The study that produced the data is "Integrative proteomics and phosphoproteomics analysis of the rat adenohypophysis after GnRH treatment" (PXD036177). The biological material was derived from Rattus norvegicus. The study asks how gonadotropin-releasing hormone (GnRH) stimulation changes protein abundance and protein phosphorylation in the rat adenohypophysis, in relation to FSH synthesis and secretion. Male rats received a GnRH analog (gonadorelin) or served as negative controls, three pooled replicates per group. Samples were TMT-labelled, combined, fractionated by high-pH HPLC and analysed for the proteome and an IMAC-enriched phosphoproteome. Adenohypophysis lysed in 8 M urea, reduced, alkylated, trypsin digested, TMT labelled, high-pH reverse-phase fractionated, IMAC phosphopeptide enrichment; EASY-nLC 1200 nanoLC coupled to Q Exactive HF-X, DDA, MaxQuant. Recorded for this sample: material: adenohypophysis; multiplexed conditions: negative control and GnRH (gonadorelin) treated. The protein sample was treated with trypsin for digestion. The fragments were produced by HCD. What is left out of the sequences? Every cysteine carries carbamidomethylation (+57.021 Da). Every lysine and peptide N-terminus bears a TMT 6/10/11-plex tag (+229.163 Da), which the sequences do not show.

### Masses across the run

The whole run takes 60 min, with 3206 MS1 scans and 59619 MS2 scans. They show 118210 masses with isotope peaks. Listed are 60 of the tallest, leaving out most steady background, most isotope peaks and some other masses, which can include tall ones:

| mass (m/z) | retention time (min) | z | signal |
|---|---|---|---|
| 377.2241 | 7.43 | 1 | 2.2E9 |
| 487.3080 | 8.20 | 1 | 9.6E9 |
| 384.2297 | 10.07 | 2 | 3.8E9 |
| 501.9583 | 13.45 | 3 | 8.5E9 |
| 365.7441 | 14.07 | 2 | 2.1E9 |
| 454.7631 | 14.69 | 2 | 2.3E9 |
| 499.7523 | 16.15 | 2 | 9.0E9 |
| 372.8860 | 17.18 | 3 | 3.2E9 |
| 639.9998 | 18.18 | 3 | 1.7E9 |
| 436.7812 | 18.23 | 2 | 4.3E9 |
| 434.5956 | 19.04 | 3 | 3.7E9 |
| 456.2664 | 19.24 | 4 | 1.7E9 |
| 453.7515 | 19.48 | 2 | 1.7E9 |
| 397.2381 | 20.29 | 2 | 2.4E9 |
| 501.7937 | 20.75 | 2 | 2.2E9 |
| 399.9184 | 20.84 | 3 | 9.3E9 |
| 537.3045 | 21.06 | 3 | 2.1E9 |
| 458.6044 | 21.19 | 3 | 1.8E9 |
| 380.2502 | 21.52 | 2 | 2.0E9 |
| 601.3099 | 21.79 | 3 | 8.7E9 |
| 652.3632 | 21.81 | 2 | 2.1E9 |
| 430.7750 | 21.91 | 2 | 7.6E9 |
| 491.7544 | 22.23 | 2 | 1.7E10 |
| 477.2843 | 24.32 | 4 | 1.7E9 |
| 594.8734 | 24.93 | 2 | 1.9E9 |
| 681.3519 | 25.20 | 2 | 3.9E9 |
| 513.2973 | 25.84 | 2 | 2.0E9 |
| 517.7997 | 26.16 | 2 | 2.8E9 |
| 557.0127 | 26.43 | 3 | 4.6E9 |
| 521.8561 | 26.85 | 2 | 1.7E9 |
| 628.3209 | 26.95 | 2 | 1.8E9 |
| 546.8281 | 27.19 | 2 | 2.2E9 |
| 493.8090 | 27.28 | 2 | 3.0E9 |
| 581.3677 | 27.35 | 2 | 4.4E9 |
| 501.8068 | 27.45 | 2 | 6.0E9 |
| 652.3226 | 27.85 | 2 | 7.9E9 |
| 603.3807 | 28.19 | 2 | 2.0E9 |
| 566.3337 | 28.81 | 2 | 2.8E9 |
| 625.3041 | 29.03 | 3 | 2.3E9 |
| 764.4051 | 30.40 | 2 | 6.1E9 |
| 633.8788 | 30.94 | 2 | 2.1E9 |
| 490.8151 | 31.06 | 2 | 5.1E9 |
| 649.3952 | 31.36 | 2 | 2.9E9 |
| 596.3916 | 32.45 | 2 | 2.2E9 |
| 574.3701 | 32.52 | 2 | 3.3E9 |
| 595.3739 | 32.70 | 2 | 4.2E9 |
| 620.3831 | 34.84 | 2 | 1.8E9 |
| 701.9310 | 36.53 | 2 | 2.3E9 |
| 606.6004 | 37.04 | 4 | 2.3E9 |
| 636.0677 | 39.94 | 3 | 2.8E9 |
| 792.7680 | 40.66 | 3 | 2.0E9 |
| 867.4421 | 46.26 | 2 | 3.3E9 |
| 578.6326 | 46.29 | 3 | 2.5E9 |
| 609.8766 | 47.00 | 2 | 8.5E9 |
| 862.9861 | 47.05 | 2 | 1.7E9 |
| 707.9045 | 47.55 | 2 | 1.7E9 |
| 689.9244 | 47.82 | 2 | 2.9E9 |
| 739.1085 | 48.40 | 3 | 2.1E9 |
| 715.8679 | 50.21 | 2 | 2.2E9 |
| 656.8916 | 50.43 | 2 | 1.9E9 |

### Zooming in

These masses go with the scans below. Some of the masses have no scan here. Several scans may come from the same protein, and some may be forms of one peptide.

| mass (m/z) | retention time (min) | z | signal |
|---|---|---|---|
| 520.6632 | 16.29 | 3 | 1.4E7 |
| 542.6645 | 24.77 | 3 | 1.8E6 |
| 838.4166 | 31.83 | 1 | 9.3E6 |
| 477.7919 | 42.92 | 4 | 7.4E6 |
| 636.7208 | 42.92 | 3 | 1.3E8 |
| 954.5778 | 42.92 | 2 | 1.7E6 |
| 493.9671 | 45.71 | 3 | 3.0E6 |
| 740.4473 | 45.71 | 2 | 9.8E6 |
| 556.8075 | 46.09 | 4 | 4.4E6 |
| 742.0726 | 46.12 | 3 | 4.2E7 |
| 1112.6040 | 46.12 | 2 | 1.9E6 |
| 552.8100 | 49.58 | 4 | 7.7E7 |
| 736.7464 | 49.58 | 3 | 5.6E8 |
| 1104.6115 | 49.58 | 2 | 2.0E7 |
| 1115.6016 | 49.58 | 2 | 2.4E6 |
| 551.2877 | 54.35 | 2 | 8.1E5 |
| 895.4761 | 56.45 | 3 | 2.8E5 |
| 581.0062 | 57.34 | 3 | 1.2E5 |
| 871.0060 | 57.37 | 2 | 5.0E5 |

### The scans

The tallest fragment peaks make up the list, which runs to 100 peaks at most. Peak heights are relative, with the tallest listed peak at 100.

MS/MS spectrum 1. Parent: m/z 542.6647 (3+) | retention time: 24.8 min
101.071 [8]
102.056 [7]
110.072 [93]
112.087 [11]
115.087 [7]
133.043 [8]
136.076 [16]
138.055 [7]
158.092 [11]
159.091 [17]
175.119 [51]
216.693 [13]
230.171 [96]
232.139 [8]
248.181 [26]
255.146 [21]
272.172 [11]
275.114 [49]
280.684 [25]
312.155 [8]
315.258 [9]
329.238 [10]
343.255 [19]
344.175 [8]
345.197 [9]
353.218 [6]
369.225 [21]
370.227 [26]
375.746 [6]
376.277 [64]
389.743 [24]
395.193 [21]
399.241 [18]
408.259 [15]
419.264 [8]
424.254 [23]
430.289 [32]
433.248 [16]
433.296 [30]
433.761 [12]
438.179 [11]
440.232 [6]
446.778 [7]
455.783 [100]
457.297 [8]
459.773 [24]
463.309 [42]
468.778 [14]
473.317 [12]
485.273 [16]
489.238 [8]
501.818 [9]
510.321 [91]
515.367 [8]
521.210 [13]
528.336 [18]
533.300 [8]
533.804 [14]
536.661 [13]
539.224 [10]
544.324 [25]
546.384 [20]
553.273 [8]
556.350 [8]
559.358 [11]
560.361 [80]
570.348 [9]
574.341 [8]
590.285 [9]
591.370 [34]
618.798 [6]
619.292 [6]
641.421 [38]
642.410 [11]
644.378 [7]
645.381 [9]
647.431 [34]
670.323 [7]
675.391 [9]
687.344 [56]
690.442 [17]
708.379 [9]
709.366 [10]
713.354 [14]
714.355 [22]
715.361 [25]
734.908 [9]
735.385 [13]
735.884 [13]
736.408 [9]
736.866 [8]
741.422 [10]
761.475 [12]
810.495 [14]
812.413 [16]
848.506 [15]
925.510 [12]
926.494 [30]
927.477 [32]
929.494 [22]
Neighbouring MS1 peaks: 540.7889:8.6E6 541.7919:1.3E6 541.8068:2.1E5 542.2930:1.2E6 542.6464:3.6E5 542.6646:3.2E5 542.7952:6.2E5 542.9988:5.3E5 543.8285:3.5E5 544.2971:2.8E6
Interpreted peaks: y1 at 376.277, y2 at 463.309, y3 at 591.370, y4 at 690.442, y5 at 761.475, y6 at 848.506, b1 at 329.238, b2 at 457.297, b3 at 528.336, b4 at 641.421, b5++ at 389.743, b7++ at 468.778, y3-NH3 at 574.341, b3-H2O at 510.321, b6-H2O++ at 424.254, b7-H2O++ at 459.773, precursor-H2O+++ at 536.661, Q immonium at 101.071, H immonium at 110.072, whole tag at 230.171
ID: VQALHSAVQSK
Confidence: firm, 99%
Runners-up: none close

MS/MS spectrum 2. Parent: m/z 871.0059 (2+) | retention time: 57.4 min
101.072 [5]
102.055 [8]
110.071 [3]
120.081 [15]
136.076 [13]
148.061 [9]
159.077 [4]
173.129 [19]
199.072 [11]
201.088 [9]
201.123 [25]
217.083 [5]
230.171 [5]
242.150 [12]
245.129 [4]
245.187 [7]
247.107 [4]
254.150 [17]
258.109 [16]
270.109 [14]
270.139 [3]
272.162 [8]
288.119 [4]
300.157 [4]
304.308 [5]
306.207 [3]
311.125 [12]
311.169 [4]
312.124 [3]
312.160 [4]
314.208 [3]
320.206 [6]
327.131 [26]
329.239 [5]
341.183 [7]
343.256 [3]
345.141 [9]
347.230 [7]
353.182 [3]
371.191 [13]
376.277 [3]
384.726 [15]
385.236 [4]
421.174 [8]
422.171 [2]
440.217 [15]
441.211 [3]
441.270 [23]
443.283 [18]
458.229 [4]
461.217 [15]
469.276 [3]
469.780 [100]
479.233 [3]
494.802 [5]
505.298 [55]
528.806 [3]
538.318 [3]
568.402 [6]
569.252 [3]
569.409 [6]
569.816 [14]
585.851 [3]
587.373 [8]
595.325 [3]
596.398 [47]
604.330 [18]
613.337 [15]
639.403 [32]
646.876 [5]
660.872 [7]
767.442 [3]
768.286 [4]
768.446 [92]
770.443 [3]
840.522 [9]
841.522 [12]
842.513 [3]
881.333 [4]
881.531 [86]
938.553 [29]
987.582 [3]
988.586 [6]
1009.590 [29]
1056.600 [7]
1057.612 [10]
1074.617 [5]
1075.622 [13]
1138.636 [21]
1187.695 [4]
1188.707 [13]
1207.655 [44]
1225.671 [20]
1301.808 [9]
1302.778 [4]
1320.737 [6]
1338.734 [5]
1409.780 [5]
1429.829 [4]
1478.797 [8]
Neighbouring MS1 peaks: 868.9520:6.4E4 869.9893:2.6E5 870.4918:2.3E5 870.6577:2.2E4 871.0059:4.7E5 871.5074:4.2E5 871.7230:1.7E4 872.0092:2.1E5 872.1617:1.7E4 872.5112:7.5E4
Interpreted peaks: y2 at 245.187, b1 at 329.239, b2 at 443.283, b4 at 639.403, b5 at 768.446, b6 at 881.531, b7 at 938.553, b8 at 1009.590, b9 at 1138.636, b10 at 1225.671, b11 at 1338.734, b12 at 1409.780, y3-H2O at 314.208, b10-H2O at 1207.655, b11-H2O at 1320.737, b13-H2O at 1478.797, int. IGA at 242.150, int. SLA-H2O at 254.150, int. GAE at 258.109, int. AES-H2O at 270.109, int. SLA at 272.162, int. AES at 288.119, int. EIG at 300.157, int. NPV at 311.169, int. GAES at 345.141, int. EIGA at 371.191, int. NPVE at 440.217, E immonium at 102.055, whole tag at 230.171
ID: VNPVEIGAESLASLL
Confidence: firm, 99%
Runners-up: none close

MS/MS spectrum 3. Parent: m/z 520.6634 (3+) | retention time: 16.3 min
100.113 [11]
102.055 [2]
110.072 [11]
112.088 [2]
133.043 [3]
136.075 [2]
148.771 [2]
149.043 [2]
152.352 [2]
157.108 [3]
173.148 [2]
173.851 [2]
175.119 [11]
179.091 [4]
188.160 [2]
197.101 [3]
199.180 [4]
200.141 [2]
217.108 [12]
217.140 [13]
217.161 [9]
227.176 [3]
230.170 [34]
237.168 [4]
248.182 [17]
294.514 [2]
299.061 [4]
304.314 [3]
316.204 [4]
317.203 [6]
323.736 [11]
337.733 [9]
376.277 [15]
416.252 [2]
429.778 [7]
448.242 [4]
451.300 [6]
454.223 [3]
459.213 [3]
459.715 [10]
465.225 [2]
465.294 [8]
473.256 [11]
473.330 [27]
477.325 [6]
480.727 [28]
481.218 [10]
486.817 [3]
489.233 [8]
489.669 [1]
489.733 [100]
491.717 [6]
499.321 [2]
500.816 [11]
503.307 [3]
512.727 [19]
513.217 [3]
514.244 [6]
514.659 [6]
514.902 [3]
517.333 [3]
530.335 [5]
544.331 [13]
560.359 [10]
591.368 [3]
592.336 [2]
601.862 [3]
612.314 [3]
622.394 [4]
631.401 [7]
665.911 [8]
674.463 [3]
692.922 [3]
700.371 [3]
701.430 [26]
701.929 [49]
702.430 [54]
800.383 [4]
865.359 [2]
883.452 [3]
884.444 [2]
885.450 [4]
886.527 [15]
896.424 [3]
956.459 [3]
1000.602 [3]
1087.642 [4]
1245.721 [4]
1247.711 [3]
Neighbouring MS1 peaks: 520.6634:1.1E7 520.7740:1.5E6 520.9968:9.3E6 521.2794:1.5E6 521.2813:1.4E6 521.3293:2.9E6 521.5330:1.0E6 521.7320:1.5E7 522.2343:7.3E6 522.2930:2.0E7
Interpreted peaks: y1 at 376.277, y2 at 473.330, y2++ at 237.168, y3 at 560.359, y4 at 631.401, y4++ at 316.204, y5 at 702.430, y7 at 886.527, y8++ at 622.394, b1 at 317.203, b2 at 674.463, b2++ at 337.733, b4++ at 429.778, b5++ at 465.294, b6++ at 500.816, b7 at 1087.642, b7++ at 544.331, precursor-H2O+++ at 514.659, whole tag at 230.170
ID: SKPSAASPK
Confidence: good, 85%
Runners-up: another sequence or form [speculative, 15%]

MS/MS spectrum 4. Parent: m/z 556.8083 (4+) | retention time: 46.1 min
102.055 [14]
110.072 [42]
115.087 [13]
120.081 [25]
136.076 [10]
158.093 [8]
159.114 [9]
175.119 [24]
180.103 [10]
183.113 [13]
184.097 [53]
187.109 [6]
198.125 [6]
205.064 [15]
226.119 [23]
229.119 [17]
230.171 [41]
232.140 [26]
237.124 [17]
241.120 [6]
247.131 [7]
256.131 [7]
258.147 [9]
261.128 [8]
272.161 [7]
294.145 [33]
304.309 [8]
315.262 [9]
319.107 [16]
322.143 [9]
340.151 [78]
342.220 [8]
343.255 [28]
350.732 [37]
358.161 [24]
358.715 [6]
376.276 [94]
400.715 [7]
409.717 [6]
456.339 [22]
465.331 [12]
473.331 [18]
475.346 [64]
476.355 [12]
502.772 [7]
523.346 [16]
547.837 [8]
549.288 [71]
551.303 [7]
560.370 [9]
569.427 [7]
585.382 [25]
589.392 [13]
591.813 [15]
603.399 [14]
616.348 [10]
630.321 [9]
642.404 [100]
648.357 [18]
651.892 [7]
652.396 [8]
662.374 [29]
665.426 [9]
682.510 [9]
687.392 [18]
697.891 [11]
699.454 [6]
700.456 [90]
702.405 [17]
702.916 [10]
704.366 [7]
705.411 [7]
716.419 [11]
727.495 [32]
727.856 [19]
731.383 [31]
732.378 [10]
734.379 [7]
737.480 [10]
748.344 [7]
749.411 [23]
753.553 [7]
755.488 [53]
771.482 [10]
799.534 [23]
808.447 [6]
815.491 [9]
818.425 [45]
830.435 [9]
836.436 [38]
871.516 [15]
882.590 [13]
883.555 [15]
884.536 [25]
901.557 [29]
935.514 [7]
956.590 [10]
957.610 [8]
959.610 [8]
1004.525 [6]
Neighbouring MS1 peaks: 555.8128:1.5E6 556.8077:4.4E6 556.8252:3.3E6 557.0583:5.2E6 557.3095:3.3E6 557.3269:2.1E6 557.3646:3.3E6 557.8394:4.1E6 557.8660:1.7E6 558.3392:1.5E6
Interpreted peaks: y1 at 376.276, y2 at 475.346, y3 at 603.399, y4 at 700.456, y4++ at 350.732, y6 at 871.516, b3 at 549.288, b4 at 662.374, b5 at 749.411, b6 at 836.436, b7 at 935.514, y4-NH3++ at 342.220, b6-H2O at 818.425, b8-H2O at 1004.525, int. VSA at 258.147, int. SAI at 272.161, int. M(ox)GN at 319.107, F immonium at 120.081, whole tag at 230.171
ID: FGDLSSVSAIM(ox)GNPQVK
Confidence: firm, 99%
Runners-up: none close

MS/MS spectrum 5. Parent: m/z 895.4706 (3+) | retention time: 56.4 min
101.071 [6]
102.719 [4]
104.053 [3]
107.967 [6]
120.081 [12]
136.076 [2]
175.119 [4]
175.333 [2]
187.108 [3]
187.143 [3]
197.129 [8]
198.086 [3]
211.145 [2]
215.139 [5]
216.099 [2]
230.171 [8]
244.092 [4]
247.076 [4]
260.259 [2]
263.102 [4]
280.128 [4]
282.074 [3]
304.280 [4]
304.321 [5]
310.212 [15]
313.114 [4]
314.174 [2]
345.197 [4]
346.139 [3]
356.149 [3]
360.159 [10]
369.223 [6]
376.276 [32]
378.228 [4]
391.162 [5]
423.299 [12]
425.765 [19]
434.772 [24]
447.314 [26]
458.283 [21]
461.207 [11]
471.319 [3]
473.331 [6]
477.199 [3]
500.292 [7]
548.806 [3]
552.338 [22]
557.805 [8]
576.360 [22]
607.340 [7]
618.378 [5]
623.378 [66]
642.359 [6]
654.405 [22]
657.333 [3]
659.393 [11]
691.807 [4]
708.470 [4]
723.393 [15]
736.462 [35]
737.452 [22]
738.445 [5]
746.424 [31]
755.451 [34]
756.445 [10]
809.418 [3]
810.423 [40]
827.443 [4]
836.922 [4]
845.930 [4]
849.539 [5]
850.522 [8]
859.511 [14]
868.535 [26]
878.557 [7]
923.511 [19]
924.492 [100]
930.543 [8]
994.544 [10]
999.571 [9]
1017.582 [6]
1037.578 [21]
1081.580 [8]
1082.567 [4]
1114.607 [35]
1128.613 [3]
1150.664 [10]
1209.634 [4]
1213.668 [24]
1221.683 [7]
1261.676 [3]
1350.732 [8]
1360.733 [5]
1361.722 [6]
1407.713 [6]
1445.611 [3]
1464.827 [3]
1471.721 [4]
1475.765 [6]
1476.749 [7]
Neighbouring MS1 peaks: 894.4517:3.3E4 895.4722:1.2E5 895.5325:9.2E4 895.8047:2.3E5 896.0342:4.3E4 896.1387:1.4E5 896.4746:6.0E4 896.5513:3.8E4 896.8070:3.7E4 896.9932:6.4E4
Interpreted peaks: y1 at 376.276, y2 at 447.314, y3 at 576.360, y4 at 723.393, y5 at 810.423, y6 at 923.511, y7 at 994.544, y8 at 1081.580, y9 at 1209.634, y11 at 1471.721, b1 at 345.197, b2 at 458.283, b4 at 654.405, b5 at 755.451, b6 at 868.535, b7 at 999.571, b8 at 1114.607, b9 at 1213.668, b10 at 1360.733, b11 at 1475.765, y4-CH4SO at 659.393, y5-CH4SO at 746.424, y6-CH4SO at 859.511, y7-CH4SO at 930.543, y8-CH4SO at 1017.582, b6-H2O at 850.522, int. IPV at 310.212, int. IMD at 360.159, int. FDQ at 391.162, int. TIMD at 461.207, int. DVFD at 477.199, int. PVTIMD at 657.333, Q immonium at 101.071, M immonium at 104.053, F immonium at 120.081, whole tag at 230.171
ID: DIPVTIMDVFDQSALSM(ox)EAK
Confidence: firm, 99%
Runners-up: none close

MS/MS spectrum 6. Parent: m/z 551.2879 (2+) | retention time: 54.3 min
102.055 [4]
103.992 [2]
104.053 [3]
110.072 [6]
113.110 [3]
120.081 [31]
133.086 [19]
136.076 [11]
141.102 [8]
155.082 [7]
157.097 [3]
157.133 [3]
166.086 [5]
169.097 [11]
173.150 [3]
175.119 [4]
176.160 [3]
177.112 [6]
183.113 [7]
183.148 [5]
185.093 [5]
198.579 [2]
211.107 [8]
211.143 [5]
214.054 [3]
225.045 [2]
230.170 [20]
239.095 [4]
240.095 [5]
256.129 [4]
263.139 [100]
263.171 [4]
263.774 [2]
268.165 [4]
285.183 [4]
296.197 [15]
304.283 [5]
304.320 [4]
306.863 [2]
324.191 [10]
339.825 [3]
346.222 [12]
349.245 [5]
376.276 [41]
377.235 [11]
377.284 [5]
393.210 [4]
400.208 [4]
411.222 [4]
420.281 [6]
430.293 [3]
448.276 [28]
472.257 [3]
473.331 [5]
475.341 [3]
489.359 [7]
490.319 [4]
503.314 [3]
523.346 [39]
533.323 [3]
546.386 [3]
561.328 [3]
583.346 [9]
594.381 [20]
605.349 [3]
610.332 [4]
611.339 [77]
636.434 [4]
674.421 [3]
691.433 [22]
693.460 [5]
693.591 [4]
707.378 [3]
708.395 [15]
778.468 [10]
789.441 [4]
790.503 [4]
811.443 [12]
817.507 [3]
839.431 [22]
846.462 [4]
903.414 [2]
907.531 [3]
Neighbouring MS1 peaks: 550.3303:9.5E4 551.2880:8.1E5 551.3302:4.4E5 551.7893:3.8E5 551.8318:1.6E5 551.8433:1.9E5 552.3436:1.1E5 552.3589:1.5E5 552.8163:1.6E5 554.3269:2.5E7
Interpreted peaks: y1 at 166.086, y2 at 263.139, b1 at 377.235, b2 at 448.276, b3 at 611.339, b4 at 708.395, b5 at 839.431, a1 at 349.245, a2 at 420.281, a3 at 583.346, a5 at 811.443, M immonium at 104.053, F immonium at 120.081, Y immonium at 136.076, whole tag at 230.170
ID: FAYPMPF
Confidence: firm, 98%
Runners-up: none close

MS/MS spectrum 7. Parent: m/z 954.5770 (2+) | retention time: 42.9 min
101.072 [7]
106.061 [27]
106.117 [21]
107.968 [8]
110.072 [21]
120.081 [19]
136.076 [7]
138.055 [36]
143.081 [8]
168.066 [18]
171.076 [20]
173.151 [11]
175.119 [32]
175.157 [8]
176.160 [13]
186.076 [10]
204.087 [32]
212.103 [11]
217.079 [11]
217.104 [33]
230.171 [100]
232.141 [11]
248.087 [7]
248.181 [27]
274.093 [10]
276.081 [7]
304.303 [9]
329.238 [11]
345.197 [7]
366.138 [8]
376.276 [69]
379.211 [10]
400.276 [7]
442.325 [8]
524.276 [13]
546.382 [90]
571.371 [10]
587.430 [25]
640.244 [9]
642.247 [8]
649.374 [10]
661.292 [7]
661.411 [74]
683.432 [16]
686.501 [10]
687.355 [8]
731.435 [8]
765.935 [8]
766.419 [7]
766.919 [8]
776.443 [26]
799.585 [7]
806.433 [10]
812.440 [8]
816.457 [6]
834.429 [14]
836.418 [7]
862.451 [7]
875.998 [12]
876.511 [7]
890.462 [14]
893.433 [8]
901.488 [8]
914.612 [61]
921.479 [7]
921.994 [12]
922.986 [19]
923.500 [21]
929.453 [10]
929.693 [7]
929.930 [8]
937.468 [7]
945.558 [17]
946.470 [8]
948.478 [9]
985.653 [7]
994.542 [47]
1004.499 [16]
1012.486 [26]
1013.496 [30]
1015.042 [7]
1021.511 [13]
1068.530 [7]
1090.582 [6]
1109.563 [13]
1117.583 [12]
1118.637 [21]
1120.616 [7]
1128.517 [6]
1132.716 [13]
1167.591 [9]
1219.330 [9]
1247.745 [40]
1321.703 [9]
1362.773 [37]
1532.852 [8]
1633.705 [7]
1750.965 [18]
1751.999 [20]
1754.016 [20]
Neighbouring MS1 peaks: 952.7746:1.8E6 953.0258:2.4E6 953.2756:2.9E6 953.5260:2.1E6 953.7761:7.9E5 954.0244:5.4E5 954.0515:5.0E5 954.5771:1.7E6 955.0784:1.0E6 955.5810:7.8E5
Interpreted peaks: y1 at 376.276, y3 at 546.382, y4 at 661.411, y5 at 776.443, y6 at 923.500, y7 at 994.542, y8 at 1109.563, y10 at 1321.703, b1 at 587.430, b2 at 686.501, b3 at 799.585, b4 at 914.612, b5 at 985.653, b6 at 1132.716, b7 at 1247.745, b8 at 1362.773, b10 at 1532.852, precursor-H2O++ at 945.558, F immonium at 120.081, whole tag at 230.171
ID: KVIN(deam)AFDDGLK
Confidence: firm, 99%
Runners-up: none close

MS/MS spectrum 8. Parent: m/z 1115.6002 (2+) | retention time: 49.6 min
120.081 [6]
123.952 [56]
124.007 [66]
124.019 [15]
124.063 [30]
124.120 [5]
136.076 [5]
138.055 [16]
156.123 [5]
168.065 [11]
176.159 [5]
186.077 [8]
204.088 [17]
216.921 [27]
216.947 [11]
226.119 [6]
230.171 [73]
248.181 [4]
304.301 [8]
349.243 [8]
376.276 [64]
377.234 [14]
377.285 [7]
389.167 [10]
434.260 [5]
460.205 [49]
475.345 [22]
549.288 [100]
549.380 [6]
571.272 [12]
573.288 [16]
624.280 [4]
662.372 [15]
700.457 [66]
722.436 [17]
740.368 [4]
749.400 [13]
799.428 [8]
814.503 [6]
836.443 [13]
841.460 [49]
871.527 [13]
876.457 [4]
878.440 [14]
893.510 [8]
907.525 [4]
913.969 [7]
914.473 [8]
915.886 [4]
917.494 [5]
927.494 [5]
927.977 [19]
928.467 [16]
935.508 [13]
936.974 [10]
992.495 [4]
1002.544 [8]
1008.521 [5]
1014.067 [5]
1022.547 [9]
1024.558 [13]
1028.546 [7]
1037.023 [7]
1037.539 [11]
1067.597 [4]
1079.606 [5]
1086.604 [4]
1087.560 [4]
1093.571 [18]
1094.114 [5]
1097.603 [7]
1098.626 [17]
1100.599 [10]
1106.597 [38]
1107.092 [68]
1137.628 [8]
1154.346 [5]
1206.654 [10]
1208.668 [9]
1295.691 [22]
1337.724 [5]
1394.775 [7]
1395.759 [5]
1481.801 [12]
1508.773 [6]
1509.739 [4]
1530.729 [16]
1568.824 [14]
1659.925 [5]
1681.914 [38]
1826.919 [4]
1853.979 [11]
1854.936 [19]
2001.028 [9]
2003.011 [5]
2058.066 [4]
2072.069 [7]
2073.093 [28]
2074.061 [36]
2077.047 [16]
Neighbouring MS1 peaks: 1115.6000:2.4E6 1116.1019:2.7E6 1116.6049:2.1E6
Interpreted peaks: -
ID: no confident match

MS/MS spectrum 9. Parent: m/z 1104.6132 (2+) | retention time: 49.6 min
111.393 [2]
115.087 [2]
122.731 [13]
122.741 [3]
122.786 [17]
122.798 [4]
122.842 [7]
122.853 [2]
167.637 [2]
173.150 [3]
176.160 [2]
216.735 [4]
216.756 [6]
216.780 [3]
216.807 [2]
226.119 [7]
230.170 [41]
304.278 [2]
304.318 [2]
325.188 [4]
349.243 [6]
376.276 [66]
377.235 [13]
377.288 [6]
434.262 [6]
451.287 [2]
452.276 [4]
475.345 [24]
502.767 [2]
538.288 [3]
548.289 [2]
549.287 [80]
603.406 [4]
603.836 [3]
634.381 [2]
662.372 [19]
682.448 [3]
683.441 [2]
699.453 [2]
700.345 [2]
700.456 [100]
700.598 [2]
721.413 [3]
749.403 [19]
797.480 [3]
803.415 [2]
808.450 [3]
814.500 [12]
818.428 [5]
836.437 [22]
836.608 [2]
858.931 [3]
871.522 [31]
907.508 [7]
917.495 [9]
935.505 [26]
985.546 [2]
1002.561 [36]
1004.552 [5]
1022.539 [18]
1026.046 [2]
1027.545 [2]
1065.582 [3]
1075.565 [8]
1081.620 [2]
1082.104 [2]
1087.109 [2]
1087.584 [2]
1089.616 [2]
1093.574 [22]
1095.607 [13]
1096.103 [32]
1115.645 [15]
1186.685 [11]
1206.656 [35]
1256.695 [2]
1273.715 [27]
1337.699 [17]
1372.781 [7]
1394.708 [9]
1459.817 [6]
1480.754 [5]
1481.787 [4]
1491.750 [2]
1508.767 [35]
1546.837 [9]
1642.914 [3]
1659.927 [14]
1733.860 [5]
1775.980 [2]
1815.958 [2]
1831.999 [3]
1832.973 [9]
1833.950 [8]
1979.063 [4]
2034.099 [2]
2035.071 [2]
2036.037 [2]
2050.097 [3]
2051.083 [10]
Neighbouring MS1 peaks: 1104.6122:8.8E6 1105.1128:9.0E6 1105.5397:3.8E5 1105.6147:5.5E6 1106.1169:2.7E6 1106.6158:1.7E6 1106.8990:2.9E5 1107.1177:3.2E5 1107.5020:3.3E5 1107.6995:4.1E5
Relative to scan 4, the neutral mass is about 15.99 Da lighter. Recurring here: that scan's b5, b6, b7, y1, y2, y3, y4 and y6.
Interpreted peaks: y1 at 376.276, y2 at 475.345, y3 at 603.406, y4 at 700.456, y5 at 814.500, y6 at 871.522, y7 at 1002.561, y8 at 1115.645, y9 at 1186.685, y10 at 1273.715, y11 at 1372.781, y12 at 1459.817, y13 at 1546.837, y14 at 1659.927, b1 at 377.235, b2 at 434.262, b3 at 549.287, b4 at 662.372, b5 at 749.403, b6 at 836.437, b7 at 935.505, b8 at 1022.539, b9 at 1093.574, b10 at 1206.656, b11 at 1337.699, b13 at 1508.767, b15 at 1733.860, y4-H2O at 682.448, y5-NH3 at 797.480, y10-NH3 at 1256.695, y12-H2O++ at 721.413, y14-NH3 at 1642.914, b6-H2O at 818.428, b7-H2O at 917.495, b9-H2O at 1075.565, b13-NH3 at 1491.750, a1 at 349.243, a4 at 634.381, a7 at 907.508, a9 at 1065.582, precursor-H2O++ at 1095.607, precursor-NH3++ at 1096.103, int. PQ at 226.119, int. PQV at 325.188, whole tag at 230.170
ID: FGDLSSVSAIMGNPQVK
Confidence: firm, 99%
Runners-up: none close

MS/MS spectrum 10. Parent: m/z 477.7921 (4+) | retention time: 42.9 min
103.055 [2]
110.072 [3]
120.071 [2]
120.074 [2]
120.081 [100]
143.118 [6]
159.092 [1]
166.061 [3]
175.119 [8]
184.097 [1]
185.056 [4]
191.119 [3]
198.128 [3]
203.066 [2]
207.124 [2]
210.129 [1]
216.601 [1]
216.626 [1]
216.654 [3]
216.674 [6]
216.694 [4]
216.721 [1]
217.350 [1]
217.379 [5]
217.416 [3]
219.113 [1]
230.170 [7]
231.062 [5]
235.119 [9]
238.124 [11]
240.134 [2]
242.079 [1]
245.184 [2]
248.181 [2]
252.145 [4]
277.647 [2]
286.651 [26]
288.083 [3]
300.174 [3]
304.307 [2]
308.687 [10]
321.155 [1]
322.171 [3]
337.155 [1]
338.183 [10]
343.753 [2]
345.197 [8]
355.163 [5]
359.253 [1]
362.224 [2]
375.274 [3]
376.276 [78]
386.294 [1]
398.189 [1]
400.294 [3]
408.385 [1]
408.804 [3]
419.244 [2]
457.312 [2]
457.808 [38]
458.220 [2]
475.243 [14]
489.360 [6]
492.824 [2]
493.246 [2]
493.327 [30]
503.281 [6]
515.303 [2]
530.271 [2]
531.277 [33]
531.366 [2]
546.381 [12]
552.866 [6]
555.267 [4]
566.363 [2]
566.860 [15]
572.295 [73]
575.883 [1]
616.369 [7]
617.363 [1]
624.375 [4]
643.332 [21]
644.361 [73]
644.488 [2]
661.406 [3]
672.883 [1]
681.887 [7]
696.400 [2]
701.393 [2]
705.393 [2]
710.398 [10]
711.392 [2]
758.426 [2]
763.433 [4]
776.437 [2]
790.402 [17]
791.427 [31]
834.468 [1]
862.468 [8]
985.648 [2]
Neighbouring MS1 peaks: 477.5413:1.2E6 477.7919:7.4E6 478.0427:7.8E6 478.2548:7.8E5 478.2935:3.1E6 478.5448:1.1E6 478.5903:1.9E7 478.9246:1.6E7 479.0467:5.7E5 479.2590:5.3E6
The same neutral mass as scan 7, in a different charge state and at about the same time. Shared peaks include that scan's b5, y1, y3, y4 and y5.
Interpreted peaks: y1 at 376.276, y2 at 489.360, y2++ at 245.184, y3 at 546.381, y4 at 661.406, y5 at 776.437, b2++ at 343.753, b3++ at 400.294, b4++ at 457.808, b5 at 985.648, b5++ at 493.327, b6++ at 566.860, b7++ at 624.375, b8++ at 681.887, b9++ at 710.398, y1-NH3 at 359.253, y5-H2O at 758.426, b8-H2O++ at 672.883, b9-H2O++ at 701.393, int. DDG at 288.083, F immonium at 120.081, whole tag at 230.170
ID: KVIN(deam)AFDDGLK
Confidence: firm, 99%
Runners-up: none close

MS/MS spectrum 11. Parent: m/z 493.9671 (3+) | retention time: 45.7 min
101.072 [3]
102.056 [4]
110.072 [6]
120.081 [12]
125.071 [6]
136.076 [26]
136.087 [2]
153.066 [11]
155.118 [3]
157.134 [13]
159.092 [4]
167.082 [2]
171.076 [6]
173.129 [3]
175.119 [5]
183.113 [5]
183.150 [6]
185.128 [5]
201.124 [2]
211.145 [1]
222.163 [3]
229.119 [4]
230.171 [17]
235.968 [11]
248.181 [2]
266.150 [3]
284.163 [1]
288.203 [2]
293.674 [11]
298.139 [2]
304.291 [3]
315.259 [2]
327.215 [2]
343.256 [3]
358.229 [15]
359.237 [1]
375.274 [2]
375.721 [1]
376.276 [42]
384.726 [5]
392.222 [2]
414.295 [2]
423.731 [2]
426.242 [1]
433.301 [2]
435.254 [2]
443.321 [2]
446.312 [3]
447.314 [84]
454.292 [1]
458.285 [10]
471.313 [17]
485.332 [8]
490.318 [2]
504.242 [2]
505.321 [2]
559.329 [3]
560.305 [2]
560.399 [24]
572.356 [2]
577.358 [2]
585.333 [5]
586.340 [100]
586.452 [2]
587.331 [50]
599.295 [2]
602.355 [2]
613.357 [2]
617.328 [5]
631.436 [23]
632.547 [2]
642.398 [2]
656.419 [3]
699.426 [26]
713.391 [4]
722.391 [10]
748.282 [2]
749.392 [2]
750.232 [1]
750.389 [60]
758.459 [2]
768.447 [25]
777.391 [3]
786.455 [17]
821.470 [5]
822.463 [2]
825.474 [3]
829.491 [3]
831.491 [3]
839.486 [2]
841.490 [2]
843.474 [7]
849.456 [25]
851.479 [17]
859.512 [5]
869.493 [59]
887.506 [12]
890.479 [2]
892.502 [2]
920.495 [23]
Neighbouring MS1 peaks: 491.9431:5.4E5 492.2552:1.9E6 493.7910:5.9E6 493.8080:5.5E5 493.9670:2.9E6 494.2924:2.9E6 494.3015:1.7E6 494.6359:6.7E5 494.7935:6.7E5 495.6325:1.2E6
Interpreted peaks: y1 at 376.276, y2 at 447.314, y3 at 560.399, y4 at 631.436, b1 at 343.256, b2 at 458.285, b3 at 587.331, b4 at 750.389, b5 at 849.456, b6 at 920.495, a1 at 315.259, a3 at 559.329, a4 at 722.391, a6 at 892.502, E immonium at 102.056, Y immonium at 136.076, whole tag at 230.171
ID: LDEYVAIAK
Confidence: firm, 99%
Runners-up: none close

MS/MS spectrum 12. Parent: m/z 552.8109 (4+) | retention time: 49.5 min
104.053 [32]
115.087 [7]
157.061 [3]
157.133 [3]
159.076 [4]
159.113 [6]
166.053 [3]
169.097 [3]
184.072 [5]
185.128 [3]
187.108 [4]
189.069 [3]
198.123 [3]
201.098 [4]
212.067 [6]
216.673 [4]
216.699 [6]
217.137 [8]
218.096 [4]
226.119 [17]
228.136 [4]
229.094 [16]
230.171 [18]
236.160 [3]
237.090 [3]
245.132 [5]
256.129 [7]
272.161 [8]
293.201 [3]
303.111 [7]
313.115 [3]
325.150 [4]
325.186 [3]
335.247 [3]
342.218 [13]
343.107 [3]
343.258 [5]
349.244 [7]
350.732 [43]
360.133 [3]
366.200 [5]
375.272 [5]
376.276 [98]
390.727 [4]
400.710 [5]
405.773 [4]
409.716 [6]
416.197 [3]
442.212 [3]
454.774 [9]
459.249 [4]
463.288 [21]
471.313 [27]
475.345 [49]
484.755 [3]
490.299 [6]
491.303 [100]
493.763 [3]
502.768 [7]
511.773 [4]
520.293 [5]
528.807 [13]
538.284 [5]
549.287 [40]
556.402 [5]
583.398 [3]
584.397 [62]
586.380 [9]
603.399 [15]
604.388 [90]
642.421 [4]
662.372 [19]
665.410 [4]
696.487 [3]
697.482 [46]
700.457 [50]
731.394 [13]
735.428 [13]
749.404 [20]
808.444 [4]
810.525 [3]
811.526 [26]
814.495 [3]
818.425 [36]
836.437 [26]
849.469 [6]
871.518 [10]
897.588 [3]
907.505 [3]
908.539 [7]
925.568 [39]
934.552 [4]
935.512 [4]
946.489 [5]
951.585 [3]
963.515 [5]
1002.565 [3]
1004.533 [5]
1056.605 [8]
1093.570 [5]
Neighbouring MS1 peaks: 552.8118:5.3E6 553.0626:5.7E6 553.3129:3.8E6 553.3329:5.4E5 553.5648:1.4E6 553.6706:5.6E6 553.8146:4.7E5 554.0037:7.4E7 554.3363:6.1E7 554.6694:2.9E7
Same neutral mass as scan 9, in a different charge state and at about the same time. Recurring here: scan 9's b9, y1, y2, y3, y4, y5, y6 and y7.
Interpreted peaks: y1 at 376.276, y2 at 475.345, y3 at 603.399, y4 at 700.457, y4++ at 350.732, y5 at 814.495, y6 at 871.518, y7 at 1002.565, b3 at 549.287, b4 at 662.372, b5 at 749.404, b6 at 836.437, b7 at 935.512, b9 at 1093.570, y3-NH3 at 586.380, y4-NH3++ at 342.218, b5-H2O at 731.394, b6-H2O at 818.425, b8-H2O at 1004.533, a1 at 349.244, a6 at 808.444, a7 at 907.505, int. SAI at 272.161, int. MGN at 303.111, int. PQV at 325.186, int. IMGN at 416.197, M immonium at 104.053, whole tag at 230.171
ID: FGDLSSVSAIMGNPQVK
Confidence: firm, 99%
Runners-up: none close

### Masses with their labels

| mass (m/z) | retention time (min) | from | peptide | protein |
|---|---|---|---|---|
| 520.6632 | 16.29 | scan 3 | SKPSAASPK | - |
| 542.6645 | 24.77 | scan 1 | VQALHSAVQSK | Capn7 |
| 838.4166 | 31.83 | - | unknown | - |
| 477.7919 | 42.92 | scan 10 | KVIN(deam)AFDDGLK | Zero beta-globin (Q63011) |
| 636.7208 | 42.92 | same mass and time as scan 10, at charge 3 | KVIN(deam)AFDDGLK | Zero beta-globin (Q63011) |
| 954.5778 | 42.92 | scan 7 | KVIN(deam)AFDDGLK | Zero beta-globin (Q63011) |
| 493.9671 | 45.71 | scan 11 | LDEYVAIAK | Rcor3 |
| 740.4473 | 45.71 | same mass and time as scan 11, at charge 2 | LDEYVAIAK | Rcor3 |
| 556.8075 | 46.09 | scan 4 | FGDLSSVSAIM(ox)GNPQVK | Zero beta-globin (Q63011) |
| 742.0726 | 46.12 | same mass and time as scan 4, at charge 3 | FGDLSSVSAIM(ox)GNPQVK | Zero beta-globin (Q63011) |
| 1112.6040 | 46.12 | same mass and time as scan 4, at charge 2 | FGDLSSVSAIM(ox)GNPQVK | Zero beta-globin (Q63011) |
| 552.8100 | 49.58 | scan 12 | FGDLSSVSAIMGNPQVK | Zero beta-globin (Q63011) |
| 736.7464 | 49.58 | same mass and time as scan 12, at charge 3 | FGDLSSVSAIMGNPQVK | Zero beta-globin (Q63011) |
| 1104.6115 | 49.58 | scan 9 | FGDLSSVSAIMGNPQVK | Zero beta-globin (Q63011) |
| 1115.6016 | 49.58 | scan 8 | unknown | - |
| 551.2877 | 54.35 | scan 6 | FAYPMPF | Capn7 |
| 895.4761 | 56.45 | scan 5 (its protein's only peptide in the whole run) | DIPVTIMDVFDQSALSM(ox)EAK | Spg21 (rests on one peptide) |
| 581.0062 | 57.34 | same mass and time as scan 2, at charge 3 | VNPVEIGAESLASLL | Zero beta-globin (Q63011) |
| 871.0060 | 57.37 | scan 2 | VNPVEIGAESLASLL | Zero beta-globin (Q63011) |

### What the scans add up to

- Scans 1 and 6: 2 peptides of Calpain-7 (Capn7, Q499T5). These scans cover residues 64-74 and 235-241 of its 813 residues.
- Scans 2, 4, 7, 9, 10 and 12: 3 peptides of Zero beta-globin (Q63011). These scans cover residues 18-32, 45-61 and 66-76 of its 146 residues.